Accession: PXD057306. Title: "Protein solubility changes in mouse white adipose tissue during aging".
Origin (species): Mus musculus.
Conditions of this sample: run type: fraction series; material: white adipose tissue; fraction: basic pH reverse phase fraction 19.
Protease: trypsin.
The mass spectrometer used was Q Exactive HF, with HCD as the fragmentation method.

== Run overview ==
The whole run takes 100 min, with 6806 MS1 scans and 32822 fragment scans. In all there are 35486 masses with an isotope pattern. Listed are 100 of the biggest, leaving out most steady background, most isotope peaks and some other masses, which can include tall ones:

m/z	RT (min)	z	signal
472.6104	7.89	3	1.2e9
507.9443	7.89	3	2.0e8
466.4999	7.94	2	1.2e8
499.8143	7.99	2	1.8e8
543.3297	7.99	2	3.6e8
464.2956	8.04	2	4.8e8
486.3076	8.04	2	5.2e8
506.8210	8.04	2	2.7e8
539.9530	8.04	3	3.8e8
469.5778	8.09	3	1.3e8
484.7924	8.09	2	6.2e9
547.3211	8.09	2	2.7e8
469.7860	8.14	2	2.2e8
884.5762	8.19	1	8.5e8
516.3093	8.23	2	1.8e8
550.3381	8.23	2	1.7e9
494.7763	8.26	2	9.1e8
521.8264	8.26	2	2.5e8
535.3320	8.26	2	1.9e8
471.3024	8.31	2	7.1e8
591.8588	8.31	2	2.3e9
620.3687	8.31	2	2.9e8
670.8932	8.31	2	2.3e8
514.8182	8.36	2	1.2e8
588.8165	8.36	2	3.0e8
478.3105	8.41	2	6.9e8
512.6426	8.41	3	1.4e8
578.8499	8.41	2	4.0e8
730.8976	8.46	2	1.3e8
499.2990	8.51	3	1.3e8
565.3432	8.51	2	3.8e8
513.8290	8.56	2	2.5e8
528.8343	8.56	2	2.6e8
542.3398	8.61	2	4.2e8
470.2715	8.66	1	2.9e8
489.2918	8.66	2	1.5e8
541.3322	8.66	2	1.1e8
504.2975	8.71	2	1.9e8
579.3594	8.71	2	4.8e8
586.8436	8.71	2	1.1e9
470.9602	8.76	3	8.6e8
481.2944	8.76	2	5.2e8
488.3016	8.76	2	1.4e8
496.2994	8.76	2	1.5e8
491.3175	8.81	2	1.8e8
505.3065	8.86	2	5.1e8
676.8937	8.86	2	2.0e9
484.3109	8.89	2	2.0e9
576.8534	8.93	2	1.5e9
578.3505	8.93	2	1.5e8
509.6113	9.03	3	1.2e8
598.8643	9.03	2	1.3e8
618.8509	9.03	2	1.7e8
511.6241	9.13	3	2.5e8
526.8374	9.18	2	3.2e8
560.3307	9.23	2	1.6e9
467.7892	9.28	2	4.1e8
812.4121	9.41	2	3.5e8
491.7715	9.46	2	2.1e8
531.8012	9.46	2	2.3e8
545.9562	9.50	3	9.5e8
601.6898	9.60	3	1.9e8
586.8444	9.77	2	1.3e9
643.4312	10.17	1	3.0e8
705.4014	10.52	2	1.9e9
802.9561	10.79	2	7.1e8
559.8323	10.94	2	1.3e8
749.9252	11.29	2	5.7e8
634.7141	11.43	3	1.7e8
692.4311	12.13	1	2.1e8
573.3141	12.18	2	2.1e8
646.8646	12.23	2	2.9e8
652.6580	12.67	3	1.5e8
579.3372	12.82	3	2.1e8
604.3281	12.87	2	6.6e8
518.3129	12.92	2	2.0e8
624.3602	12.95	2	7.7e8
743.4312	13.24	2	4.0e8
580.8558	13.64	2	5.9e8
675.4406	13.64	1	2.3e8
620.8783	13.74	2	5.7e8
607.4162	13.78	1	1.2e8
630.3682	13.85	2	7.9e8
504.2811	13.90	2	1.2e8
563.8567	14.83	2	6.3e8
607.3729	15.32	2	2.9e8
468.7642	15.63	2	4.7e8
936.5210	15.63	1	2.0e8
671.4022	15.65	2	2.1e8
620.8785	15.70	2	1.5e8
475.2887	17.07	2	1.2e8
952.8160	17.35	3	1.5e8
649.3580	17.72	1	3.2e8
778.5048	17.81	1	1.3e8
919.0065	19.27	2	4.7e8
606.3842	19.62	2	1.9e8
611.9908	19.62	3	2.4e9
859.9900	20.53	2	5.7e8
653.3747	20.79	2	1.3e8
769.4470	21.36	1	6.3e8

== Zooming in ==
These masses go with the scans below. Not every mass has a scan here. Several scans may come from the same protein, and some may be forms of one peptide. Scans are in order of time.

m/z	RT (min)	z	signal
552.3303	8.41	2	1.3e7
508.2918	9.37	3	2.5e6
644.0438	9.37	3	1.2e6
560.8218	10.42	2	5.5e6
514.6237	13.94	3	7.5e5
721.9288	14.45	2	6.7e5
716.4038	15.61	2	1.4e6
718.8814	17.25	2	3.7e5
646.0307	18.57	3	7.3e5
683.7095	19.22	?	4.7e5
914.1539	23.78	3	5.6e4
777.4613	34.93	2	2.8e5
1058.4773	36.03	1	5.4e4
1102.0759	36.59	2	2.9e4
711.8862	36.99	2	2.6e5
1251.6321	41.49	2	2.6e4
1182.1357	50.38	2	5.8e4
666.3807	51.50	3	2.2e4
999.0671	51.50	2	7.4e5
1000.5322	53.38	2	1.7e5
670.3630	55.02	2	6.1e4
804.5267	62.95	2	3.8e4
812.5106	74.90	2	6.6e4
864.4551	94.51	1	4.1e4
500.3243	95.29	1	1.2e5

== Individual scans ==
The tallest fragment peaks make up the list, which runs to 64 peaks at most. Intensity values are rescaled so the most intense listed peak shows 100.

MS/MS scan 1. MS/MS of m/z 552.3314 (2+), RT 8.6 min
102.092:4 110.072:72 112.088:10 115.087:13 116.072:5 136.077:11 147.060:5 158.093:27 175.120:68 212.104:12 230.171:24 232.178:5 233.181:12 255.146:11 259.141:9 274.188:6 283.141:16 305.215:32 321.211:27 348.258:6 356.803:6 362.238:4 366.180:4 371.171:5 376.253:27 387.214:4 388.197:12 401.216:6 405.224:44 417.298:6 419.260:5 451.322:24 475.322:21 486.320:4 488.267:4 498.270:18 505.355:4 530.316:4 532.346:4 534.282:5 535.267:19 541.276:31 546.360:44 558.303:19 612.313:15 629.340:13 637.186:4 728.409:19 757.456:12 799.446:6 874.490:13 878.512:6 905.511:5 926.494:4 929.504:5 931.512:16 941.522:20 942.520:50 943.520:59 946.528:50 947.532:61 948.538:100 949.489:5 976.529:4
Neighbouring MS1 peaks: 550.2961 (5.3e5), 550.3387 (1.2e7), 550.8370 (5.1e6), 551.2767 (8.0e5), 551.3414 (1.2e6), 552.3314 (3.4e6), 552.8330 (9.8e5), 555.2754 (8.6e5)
Ranking:
#1 [TMTpro]-AVAPGGATR - 0.98
From: E3 ubiquitin-protein ligase UBR4 (Ubr4, A2AN08)
Assigned peaks:
112.088: imm(R-NH3)
158.093: y1-NH3
175.120: y1
212.104: internal PGG
259.141: y2-NH3
283.141: internal APGG
305.215: intact tag
348.258: a1
376.253: b1
475.322: b2
541.276: y6-NH3
546.360: b3
558.303: y6
612.313: y7-NH3
629.340: y7
728.409: y8
757.456: b6

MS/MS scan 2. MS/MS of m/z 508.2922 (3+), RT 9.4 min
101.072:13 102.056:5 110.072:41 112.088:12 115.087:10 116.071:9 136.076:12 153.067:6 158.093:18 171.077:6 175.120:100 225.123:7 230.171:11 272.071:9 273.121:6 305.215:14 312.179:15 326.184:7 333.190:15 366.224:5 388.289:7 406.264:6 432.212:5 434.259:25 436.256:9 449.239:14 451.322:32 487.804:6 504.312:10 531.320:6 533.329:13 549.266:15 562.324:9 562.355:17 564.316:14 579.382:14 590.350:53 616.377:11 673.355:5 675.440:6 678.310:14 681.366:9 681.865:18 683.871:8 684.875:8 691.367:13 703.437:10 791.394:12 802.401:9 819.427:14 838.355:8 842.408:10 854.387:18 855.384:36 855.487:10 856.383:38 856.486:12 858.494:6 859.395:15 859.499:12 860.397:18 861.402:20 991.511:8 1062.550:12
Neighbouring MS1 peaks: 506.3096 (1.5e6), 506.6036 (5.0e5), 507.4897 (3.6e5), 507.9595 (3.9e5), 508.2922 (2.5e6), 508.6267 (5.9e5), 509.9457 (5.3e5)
Ranking:
#1 [TMTpro]-RATVLESEGTR - 0.99
From: Stomatin-like protein 2, mitochondrial (Stoml2, Q99JB2)
Assigned peaks:
102.056: imm(E)
112.088: imm(R-NH3)
158.093: y1-NH3
175.120: y1
305.215: intact tag
333.190: y3
487.804: b6²⁺
531.320: b7²⁺
549.266: y5
616.377: b3-NH3
678.310: y6
791.394: y7
991.511: y9
1062.550: y10
Probably mixed in: [TMTpro]-EVGIQEIHHR, 3+, precursor 507.95. Ions: y2 312.179, y3 449.239, b2 533.329, y4 562.324, b3 590.350, y5 691.367, b4 703.437, y6 819.427

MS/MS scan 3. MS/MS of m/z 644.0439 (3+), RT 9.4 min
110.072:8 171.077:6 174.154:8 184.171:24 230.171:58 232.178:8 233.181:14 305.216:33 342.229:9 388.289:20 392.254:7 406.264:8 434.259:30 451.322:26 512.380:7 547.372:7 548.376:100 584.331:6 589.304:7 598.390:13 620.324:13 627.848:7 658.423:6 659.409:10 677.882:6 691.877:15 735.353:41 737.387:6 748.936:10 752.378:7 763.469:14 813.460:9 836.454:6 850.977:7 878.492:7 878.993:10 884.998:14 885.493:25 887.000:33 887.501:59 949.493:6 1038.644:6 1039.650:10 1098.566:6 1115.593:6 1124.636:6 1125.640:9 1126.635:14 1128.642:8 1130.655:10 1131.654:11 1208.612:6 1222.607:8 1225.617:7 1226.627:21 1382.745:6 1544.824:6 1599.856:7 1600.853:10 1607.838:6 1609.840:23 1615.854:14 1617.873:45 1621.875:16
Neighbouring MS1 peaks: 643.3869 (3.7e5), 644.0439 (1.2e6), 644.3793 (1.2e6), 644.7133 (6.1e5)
Ranking:
#1 [TMTpro]-EGEDK[TMTpro]SQPK[TMTpro] - 0.99
From: Protein phosphatase 1 regulatory subunit 12A (Ppp1r12a, Q9DBR7)
Assigned peaks:
305.216: intact tag
406.264: a1
434.259: b1
451.322: y1
548.376: y2
584.331: b5²⁺
598.390: y5²⁺
620.324: b3
627.848: b6²⁺
658.423: y3-H2O
659.409: y3-NH3
691.877: b7²⁺
735.353: b4
748.936: y8²⁺
763.469: y4
1382.745: b7

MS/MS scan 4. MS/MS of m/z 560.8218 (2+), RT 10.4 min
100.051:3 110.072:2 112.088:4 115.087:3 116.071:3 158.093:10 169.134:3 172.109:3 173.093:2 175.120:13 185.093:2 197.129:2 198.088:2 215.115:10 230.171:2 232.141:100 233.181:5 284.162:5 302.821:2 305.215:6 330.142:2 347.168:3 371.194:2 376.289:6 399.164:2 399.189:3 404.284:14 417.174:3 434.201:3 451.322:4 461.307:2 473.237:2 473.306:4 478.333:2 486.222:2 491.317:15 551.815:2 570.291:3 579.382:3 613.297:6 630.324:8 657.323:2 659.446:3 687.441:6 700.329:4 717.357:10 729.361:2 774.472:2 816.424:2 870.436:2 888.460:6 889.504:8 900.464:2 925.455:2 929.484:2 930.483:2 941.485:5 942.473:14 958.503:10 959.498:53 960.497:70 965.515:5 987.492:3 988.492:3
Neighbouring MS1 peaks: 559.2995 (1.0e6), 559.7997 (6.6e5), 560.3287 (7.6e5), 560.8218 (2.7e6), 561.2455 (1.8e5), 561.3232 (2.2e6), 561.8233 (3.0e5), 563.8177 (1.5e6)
Ranking:
#1 [TMTpro]-VSPVSDGR - 0.99
From: Papilin (Papln, Q9EPX2)
Assigned peaks:
112.088: imm(R-NH3)
158.093: y1-NH3
169.134: internal PV-CO
175.120: y1
185.093: internal SP
197.129: internal PV
215.115: y2-NH3
232.141: y2
284.162: internal SPV
305.215: intact tag
330.142: y3-NH3
347.168: y3
371.194: internal SPVS
376.289: a1
399.189: internal PVSD
404.284: b1
417.174: y4-NH3
434.201: y4
473.306: b2-H2O
491.317: b2
551.815: parent-H2O²⁺
613.297: y6-NH3
630.324: y6
659.446: a4
687.441: b4
700.329: y7-NH3
717.357: y7
774.472: b5
889.504: b6

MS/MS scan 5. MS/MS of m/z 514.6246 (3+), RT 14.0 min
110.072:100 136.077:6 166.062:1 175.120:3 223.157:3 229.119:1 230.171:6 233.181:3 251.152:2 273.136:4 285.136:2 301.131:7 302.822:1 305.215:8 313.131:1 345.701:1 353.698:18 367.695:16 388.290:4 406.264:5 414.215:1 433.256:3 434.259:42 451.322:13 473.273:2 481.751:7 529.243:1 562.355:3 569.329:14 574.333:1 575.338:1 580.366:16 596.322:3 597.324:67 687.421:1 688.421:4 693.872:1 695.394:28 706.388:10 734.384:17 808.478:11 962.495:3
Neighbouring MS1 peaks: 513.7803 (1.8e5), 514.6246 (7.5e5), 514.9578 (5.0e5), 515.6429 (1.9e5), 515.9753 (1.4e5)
Ranking:
#1 [TMTpro]-EYHIDEK[TMTpro] - 0.99
From: UV excision repair protein RAD23 homolog A (Rad23a, P54726)
Assigned peaks:
110.072: imm(H)
136.077: imm(Y)
223.157: internal HI-CO
229.119: internal ID
251.152: internal HI
273.136: internal YH-CO
301.131: internal YH
305.215: intact tag
367.695: b3²⁺
406.264: a1
414.215: internal YHI
434.259: b1
451.322: y1
473.273: y5²⁺
481.751: b5²⁺
529.243: internal YHID
562.355: y2-H2O
569.329: a2
580.366: y2
597.324: b2
695.394: y3
706.388: a3
734.384: b3
808.478: y4
962.495: b5

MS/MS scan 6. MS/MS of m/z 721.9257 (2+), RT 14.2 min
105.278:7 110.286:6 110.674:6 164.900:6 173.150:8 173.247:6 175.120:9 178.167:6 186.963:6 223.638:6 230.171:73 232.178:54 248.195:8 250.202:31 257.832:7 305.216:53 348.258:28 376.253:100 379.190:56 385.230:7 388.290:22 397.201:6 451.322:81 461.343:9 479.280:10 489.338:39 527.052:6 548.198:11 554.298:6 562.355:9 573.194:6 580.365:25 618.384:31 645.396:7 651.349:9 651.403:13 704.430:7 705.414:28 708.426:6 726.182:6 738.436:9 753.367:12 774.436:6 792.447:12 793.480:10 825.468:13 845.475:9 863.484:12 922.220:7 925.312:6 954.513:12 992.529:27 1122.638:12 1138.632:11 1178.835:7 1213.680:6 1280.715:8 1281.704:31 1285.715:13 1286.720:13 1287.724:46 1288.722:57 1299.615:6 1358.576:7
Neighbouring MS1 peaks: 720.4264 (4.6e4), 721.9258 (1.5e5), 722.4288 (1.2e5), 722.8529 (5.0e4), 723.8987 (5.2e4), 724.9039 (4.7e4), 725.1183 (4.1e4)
Ranking:
#1 [TMTpro]-AIESSAEK[TMTpro] - 0.99
From: Forkhead box protein O1 (Foxo1, Q9R1E0)
Assigned peaks:
305.216: intact tag
348.258: a1
376.253: b1
451.322: y1
461.343: a2
489.338: b2
562.355: y2-H2O
580.365: y2
618.384: b3
651.403: y3
705.414: b4
738.436: y4
774.436: b5-H2O
792.447: b5
825.468: y5
845.475: b6-H2O
863.484: b6
954.513: y6
992.529: b7

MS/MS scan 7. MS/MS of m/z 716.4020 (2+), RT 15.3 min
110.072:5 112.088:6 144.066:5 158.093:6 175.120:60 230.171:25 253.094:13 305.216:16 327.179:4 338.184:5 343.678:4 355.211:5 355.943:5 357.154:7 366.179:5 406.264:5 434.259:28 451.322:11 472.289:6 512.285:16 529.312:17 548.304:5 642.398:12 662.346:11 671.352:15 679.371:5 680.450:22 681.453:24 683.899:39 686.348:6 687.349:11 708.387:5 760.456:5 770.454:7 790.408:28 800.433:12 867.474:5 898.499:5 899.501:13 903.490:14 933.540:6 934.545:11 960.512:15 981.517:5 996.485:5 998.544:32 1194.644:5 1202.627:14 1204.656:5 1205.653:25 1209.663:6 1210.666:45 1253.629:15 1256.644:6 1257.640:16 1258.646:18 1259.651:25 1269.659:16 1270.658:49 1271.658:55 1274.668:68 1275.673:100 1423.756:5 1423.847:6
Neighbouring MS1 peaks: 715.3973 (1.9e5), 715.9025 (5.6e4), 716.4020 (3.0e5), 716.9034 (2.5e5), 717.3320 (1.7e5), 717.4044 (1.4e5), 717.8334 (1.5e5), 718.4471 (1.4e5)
Ranking:
#1 [TMTpro]-ENNQIGPSLR - 0.99
From: NFX1-type zinc finger-containing protein 1 (Znfx1, Q8R151)
Assigned peaks:
112.088: imm(R-NH3)
158.093: y1-NH3
175.120: y1
305.216: intact tag
357.154: internal NNQ
406.264: a1
434.259: b1
472.289: y4
512.285: y5-NH3
529.312: y5
548.304: b2
642.398: y6
662.346: b3
770.454: y7
790.408: b4
867.474: y8-NH3
903.490: b5
960.512: b6
981.517: y9-NH3
998.544: y9

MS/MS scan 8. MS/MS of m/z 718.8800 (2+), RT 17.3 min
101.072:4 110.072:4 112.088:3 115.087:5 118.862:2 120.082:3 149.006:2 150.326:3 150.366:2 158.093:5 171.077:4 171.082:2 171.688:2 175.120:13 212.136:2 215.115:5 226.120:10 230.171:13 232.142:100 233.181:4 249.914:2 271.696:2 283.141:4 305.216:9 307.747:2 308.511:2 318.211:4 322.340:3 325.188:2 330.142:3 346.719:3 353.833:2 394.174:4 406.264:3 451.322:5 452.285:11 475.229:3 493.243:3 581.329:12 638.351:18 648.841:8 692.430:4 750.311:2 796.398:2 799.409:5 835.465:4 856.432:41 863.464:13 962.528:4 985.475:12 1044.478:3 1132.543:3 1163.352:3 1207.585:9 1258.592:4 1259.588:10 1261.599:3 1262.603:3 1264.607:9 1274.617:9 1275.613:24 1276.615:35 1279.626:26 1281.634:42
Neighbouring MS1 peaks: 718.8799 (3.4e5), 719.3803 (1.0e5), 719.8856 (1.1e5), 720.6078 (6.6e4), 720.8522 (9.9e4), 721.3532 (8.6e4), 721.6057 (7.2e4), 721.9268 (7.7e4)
Ranking:
#1 [TMTpro]-FEGPQVQDGR - 0.99
From: Galactosylgalactosylxylosylprotein 3-beta-glucuronosyltransferase 3 (B3gat3, P58158)
Assigned peaks:
101.072: imm(Q)
112.088: imm(R-NH3)
120.082: imm(F)
158.093: y1-NH3
175.120: y1
215.115: y2-NH3
226.120: internal PQ
232.142: y2
283.141: internal GPQ
305.216: intact tag
325.188: internal PQV
330.142: y3-NH3
452.285: b1
475.229: y4
493.243: y9²⁺
581.329: b2
638.351: b3
799.409: y7
835.465: a5
856.432: y8
863.464: b5
962.528: b6
985.475: y9

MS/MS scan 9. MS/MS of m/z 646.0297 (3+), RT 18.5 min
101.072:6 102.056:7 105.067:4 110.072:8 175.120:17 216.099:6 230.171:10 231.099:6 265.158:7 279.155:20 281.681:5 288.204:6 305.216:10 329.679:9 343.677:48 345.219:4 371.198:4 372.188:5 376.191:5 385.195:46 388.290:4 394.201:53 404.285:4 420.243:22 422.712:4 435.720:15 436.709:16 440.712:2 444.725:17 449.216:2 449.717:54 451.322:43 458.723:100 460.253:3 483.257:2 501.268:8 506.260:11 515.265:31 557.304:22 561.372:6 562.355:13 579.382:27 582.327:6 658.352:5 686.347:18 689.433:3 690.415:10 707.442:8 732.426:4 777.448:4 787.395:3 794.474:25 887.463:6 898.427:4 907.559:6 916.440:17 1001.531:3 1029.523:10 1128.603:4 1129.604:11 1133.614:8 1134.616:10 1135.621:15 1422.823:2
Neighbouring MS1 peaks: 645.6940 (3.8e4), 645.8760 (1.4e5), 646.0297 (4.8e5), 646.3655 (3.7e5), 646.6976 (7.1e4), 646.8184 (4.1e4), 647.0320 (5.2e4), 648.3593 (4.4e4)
Ranking:
#1 [TMTpro]-DHETELLSQQK[TMTpro] - 0.99
From: Complement C2 (Gm20547, B8JJN0)
Assigned peaks:
101.072: imm(Q)
102.056: imm(E)
110.072: imm(H)
216.099: internal SQ
231.099: internal ET
279.155: b2²⁺
281.681: y2-NH3²⁺
305.216: intact tag
343.677: b3²⁺
385.195: b4-H2O²⁺
394.201: b4²⁺
420.243: b1
449.717: b5-H2O²⁺
451.322: y1
458.723: b5²⁺
506.260: b6-H2O²⁺
515.265: b6²⁺
557.304: b2
561.372: y2-H2O
562.355: y2-NH3
579.382: y2
658.352: a3
686.347: b3
689.433: y3-H2O
690.415: y3-NH3
707.442: y3
777.448: y4-NH3
787.395: b4
794.474: y4
898.427: b5-H2O
907.559: y5
916.440: b5
1001.531: a6
1029.523: b6

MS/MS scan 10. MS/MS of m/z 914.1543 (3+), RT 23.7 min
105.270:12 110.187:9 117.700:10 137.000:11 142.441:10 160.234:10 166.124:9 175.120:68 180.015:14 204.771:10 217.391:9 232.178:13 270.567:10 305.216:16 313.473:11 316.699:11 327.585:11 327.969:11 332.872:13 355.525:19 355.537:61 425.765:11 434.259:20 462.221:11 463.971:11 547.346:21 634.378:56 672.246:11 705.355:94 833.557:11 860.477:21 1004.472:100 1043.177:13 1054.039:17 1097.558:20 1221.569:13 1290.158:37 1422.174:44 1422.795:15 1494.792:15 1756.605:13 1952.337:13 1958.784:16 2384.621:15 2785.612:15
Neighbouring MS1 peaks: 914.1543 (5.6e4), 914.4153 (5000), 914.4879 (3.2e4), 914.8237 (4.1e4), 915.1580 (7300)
Ranking:
#1 [TMTpro]-ELSPEQSTAGK[TMTpro]PSDGSSALDR - 0.90
From: Guanine nucleotide-binding protein-like 3 (Gnl3, Q8CI11)
Assigned peaks:
175.120: y1
305.216: intact tag
434.259: b1
547.346: b2
634.378: b3
705.355: y7
860.477: b5
1004.472: y10
1054.039: y18²⁺
1097.558: y19²⁺

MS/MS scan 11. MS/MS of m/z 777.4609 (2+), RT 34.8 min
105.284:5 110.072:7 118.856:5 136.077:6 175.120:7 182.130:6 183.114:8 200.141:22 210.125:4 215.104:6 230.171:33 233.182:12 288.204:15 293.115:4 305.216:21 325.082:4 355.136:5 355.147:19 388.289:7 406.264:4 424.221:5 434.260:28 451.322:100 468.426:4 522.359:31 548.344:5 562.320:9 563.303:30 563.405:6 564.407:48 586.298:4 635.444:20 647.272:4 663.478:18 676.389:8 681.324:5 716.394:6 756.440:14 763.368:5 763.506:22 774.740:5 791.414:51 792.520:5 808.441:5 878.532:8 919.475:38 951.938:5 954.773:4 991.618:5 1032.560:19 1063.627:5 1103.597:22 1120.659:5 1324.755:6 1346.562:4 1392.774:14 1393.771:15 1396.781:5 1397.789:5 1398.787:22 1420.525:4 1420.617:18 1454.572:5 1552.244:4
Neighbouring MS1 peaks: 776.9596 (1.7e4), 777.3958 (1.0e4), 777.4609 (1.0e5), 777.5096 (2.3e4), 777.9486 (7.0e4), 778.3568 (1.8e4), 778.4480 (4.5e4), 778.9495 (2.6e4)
Ranking:
#1 [TMTpro]-EELDQLAK[TMTpro] - 0.99
From: Carboxypeptidase A1 (Cpa1, Q7TPZ8)
Assigned peaks:
305.216: intact tag
406.264: a1
434.260: b1
451.322: y1
522.359: y2
563.303: b2
635.444: y3
676.389: b3
763.506: y4
791.414: b4
878.532: y5
919.475: b5
991.618: y6
1032.560: b6
1103.597: b7
1120.659: y7

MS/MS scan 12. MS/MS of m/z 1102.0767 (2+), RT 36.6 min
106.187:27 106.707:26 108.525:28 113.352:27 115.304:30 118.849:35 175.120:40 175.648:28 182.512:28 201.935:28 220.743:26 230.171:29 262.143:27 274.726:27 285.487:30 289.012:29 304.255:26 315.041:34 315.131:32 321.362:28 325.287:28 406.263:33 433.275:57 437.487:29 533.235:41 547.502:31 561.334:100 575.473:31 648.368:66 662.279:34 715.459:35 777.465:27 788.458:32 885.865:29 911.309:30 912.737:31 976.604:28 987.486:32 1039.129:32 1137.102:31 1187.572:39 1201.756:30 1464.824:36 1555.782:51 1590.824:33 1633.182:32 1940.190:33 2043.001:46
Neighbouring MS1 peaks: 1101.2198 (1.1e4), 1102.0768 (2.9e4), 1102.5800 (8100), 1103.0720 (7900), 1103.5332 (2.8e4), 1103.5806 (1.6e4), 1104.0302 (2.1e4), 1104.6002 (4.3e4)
Ranking:
#1 [TMTpro]-QQSPASIGQVIQEGGEDR - 0.90
From: Intraflagellar transport protein 81 homolog (Ift81, O35594)
Assigned peaks:
175.120: y1
315.131: internal QEG
433.275: b1
533.235: y5
561.334: b2
648.368: b3
662.279: y6
1187.572: y11
1555.782: y15

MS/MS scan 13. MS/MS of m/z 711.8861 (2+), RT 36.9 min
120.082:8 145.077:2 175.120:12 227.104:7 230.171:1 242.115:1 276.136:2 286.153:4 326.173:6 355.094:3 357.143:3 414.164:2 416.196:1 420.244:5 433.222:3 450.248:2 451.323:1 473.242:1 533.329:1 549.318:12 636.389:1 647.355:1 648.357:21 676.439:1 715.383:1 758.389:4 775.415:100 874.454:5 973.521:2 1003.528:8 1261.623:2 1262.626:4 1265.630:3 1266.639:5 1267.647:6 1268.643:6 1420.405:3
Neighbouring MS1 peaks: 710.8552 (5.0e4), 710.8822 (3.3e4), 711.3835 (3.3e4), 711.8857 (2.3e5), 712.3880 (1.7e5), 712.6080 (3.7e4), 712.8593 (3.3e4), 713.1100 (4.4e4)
Ranking:
#1 [TMTpro]-DLDPEVFQR - 0.99
From: E3 ubiquitin-protein ligase UBR4 (Ubr4, A2AN08)
Assigned peaks:
120.082: imm(F)
175.120: y1
227.104: internal PE
276.136: internal FQ
286.153: y2-NH3
326.173: internal LDP
420.244: b1
433.222: y3-NH3
450.248: y3
473.242: internal PEVF
533.329: b2
549.318: y4
648.357: b3
758.389: y6-NH3
775.415: y6
874.454: b5
973.521: b6
1003.528: y8

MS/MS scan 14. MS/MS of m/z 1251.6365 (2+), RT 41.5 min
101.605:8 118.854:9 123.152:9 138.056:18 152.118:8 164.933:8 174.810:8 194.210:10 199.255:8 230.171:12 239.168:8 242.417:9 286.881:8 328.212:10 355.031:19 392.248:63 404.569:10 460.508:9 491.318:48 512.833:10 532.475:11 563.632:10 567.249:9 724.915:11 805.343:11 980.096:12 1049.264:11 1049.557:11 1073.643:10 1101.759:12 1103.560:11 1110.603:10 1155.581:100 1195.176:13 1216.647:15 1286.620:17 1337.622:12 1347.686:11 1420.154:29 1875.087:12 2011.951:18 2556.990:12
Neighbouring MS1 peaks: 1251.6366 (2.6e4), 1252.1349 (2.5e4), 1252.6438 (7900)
Ranking:
#1 [TMTpro]-SVPQEEEIMPPSSLPSNNSR - 0.90
From: Fragile X messenger ribonucleoprotein 1 (Fmr1, P35922)
Assigned peaks:
392.248: b1
491.318: b2
1103.560: b7
1155.581: y11
1216.647: b8
1286.620: y12
1347.686: b9
2011.951: y18

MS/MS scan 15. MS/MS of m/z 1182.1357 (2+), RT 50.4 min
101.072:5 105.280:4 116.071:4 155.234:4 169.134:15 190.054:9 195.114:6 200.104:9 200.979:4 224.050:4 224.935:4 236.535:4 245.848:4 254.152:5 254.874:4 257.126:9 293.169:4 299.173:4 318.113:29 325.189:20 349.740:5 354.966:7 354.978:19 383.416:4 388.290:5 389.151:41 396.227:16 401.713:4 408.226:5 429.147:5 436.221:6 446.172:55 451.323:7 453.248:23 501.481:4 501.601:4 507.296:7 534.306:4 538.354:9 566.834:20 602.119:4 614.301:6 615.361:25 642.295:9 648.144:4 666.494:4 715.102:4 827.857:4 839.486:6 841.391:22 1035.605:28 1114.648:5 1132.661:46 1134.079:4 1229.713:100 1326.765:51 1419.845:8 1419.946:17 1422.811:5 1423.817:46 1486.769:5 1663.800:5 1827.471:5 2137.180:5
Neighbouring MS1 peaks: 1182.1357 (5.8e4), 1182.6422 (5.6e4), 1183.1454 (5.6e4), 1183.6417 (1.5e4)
Ranking:
#1 [Acetyl]-M[Oxidation]QAGPVQAVPPPPPVATESK[TMTpro] - 0.90
From: Splicing factor 3A subunit 1 (Sf3a1, Q8K4Z5)
Assigned peaks:
101.072: imm(Q)
190.054: b1
195.114: internal PP
200.104: internal QA
254.152: internal GPV
257.126: internal QAG
299.173: internal VQA
318.113: b2
325.189: internal PVQ
389.151: b3
396.227: internal PVQA
429.147: b4-NH3
446.172: b4
451.323: y1
538.354: y2
614.301: a6
642.295: b6
839.486: y5
841.391: b8
1035.605: y7
1114.648: y8-H2O
1132.661: y8
1229.713: y9
1326.765: y10
1423.817: y11

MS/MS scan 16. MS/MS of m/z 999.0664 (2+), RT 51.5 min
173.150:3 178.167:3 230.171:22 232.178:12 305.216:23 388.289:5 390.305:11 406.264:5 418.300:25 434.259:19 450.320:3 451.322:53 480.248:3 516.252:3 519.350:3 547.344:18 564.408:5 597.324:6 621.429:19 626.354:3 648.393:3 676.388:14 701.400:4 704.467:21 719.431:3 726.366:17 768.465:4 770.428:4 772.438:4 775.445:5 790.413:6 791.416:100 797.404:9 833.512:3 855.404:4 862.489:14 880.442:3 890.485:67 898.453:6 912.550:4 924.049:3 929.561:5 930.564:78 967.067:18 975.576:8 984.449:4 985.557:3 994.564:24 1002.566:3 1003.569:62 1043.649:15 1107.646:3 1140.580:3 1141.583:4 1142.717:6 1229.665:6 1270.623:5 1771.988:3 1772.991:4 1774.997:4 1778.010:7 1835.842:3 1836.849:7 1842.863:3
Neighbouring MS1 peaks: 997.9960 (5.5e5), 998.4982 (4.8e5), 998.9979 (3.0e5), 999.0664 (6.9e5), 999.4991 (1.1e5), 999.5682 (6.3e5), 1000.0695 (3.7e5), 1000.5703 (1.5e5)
Ranking:
#1 [TMTpro]-LEEDVLPEM[Oxidation]GIK[TMTpro] - 0.99
From: Serine protease inhibitor A3K (Serpina3k, P07759)
Assigned peaks:
305.216: intact tag
390.305: a1
418.300: b1
451.322: y1
519.350: a2
547.344: b2
564.408: y2
621.429: y3
648.393: a3
676.388: b3
704.467: y4-CH4SO
768.465: y4
790.413: y11²⁺
791.416: b4
833.512: y5-CH4SO
862.489: a5
890.485: b5
930.564: y6-CH4SO
967.067: parent-CH4SO²⁺
975.576: a6
985.557: b6-H2O
994.564: y6
1003.569: b6
1043.649: y7-CH4SO
1107.646: y7
1142.717: y8-CH4SO
1229.665: b8

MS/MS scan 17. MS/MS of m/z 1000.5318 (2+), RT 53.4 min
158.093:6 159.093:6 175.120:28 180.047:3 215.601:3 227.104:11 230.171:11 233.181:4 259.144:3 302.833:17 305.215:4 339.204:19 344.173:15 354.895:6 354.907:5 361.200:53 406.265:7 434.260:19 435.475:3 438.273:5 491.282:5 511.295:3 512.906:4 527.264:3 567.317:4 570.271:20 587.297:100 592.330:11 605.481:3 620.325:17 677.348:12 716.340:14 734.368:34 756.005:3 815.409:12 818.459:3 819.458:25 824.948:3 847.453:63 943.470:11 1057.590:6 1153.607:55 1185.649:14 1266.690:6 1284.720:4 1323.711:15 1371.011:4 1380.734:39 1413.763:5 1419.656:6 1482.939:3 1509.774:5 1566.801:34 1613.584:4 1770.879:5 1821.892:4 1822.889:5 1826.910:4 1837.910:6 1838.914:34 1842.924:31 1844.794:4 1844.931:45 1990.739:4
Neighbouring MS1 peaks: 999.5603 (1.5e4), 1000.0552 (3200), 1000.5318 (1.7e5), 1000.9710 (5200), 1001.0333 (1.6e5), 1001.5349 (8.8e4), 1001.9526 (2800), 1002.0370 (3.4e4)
Ranking:
#1 [TMTpro]-EGEGGLPLQVEPEWR - 0.99
From: Putative helicase MOV-10 (Mov10, P23249)
Assigned peaks:
158.093: y1-NH3
159.093: imm(W)
175.120: y1
227.104: internal EP
305.215: intact tag
339.204: internal PLQ
344.173: y2-NH3
361.200: y2
406.265: a1
434.260: b1
438.273: internal PLQV
491.282: b2
567.317: internal PLQVE
570.271: y4-NH3
587.297: y4
592.330: a3
620.325: b3
677.348: b4
716.340: y5
734.368: b5
815.409: y6
819.458: a6
847.453: b6
943.470: y7
1057.590: b8
1153.607: y9
1185.649: b9
1266.690: y10
1284.720: b10
1323.711: y11
1380.734: y12
1413.763: b11
1509.774: y13
1566.801: y14

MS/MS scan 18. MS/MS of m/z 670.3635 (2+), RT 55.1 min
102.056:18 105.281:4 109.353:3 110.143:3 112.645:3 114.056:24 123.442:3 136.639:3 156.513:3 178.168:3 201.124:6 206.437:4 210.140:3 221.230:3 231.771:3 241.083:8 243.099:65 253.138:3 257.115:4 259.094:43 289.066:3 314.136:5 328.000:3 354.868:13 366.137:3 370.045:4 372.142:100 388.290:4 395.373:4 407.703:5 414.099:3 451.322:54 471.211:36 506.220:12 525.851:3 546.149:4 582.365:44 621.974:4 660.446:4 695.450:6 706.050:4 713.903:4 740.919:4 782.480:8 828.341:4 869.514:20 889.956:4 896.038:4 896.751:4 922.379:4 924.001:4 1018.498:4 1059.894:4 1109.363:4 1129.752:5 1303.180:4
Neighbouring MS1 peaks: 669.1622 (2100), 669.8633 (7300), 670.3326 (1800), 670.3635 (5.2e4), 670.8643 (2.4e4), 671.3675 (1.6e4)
Ranking:
#1 [Acetyl]-AEEVSSLMK[TMTpro] - 0.99
From: 7-methylguanosine phosphate-specific 5'-nucleotidase (Nt5c3b, Q3UFY7)
Assigned peaks:
102.056: imm(E)
114.056: b1
201.124: internal SL
241.083: internal EE-H2O
243.099: b2
259.094: internal EE
372.142: b3
451.322: y1
471.211: b4
582.365: y2
695.450: y3
782.480: y4
869.514: y5

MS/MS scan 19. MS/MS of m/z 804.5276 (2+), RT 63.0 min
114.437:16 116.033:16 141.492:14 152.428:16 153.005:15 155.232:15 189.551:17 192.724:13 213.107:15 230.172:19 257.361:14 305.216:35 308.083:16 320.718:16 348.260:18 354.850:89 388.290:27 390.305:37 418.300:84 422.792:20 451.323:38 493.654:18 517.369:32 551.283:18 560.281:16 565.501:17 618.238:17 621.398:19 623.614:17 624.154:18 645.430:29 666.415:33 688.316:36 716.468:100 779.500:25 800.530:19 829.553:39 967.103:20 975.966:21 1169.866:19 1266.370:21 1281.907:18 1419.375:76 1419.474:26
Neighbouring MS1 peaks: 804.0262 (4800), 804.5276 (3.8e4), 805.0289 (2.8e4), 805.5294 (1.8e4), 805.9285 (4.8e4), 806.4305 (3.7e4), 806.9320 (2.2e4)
Ranking:
#1 [TMTpro]-IVQALLTNK[TMTpro] - 0.99
From: NFX1-type zinc finger-containing protein 1 (Znfx1, Q8R151)
Assigned peaks:
305.216: intact tag
390.305: a1
418.300: b1
451.323: y1
517.369: b2
645.430: b3
666.415: y3
716.468: b4
779.500: y4
829.553: b5

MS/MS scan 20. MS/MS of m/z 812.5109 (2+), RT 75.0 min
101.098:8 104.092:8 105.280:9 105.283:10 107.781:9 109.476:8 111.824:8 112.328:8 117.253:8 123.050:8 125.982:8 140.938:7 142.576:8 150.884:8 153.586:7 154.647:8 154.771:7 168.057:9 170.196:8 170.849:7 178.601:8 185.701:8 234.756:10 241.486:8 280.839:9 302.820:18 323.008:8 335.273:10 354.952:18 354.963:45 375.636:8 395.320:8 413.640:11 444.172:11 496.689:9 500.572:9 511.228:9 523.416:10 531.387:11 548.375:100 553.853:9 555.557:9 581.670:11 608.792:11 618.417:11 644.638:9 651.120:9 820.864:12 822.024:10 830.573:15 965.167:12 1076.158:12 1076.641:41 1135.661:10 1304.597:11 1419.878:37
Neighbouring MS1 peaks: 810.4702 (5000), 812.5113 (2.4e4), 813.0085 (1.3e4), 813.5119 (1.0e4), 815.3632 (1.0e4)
Ranking:
#1 [TMTpro]-LLSVLMDPK[TMTpro] - 0.95
From: Rho GTPase-activating protein 26 (Arhgap26, Q6ZQ82)
Assigned peaks:
531.387: b2
548.375: y2
618.417: b3
830.573: b5
1076.641: b7

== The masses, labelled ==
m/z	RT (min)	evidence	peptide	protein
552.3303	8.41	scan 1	[TMTpro]-AVAPGGATR	Ubr4
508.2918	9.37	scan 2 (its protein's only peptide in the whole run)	[TMTpro]-RATVLESEGTR	Stoml2 (rests on one peptide)
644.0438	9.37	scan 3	[TMTpro]-EGEDK[TMTpro]SQPK[TMTpro]	Ppp1r12a
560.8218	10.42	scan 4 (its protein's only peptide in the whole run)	[TMTpro]-VSPVSDGR	Papln (rests on one peptide)
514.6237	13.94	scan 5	[TMTpro]-EYHIDEK[TMTpro]	Rad23a
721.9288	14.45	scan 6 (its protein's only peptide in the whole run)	[TMTpro]-AIESSAEK[TMTpro]	Foxo1 (rests on one peptide)
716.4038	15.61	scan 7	[TMTpro]-ENNQIGPSLR	Znfx1
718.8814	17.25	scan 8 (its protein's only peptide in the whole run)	[TMTpro]-FEGPQVQDGR	B3gat3 (rests on one peptide)
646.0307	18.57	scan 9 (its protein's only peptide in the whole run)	[TMTpro]-DHETELLSQQK[TMTpro]	Complement C2 (B8JJN0) (rests on one peptide)
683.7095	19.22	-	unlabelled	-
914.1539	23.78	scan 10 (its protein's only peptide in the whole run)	[TMTpro]-ELSPEQSTAGK[TMTpro]PSDGSSALDR	Gnl3 (rests on one peptide)
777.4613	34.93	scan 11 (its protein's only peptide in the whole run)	[TMTpro]-EELDQLAK[TMTpro]	Cpa1 (rests on one peptide)
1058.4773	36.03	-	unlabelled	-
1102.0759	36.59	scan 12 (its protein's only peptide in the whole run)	[TMTpro]-QQSPASIGQVIQEGGEDR	Ift81 (rests on one peptide)
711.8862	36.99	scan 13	[TMTpro]-DLDPEVFQR	Ubr4
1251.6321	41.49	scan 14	[TMTpro]-SVPQEEEIMPPSSLPSNNSR	Fmr1
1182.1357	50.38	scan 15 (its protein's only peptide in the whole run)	[Acetyl]-M[Oxidation]QAGPVQAVPPPPPVATESK[TMTpro]	Sf3a1 (rests on one peptide)
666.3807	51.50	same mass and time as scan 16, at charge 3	[TMTpro]-LEEDVLPEM[Oxidation]GIK[TMTpro]	Serpina3k
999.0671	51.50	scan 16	[TMTpro]-LEEDVLPEM[Oxidation]GIK[TMTpro]	Serpina3k
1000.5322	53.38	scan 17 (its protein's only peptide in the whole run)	[TMTpro]-EGEGGLPLQVEPEWR	Mov10 (rests on one peptide)
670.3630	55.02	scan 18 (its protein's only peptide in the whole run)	[Acetyl]-AEEVSSLMK[TMTpro]	Nt5c3b (rests on one peptide)
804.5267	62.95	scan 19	[TMTpro]-IVQALLTNK[TMTpro]	Znfx1
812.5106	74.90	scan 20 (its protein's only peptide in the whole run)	[TMTpro]-LLSVLMDPK[TMTpro]	Arhgap26 (rests on one peptide)
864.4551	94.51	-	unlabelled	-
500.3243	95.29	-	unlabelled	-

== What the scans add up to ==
- Scans 1 and 13: 2 peptides of E3 ubiquitin-protein ligase UBR4 (Ubr4, A2AN08). These scans cover residues 2562-2570 and 5067-5075 of its 5180 residues.
- Scans 7 and 19: 2 peptides of NFX1-type zinc finger-containing protein 1 (Znfx1, Q8R151). These scans cover residues 625-633 and 1245-1254 of its 1909 residues.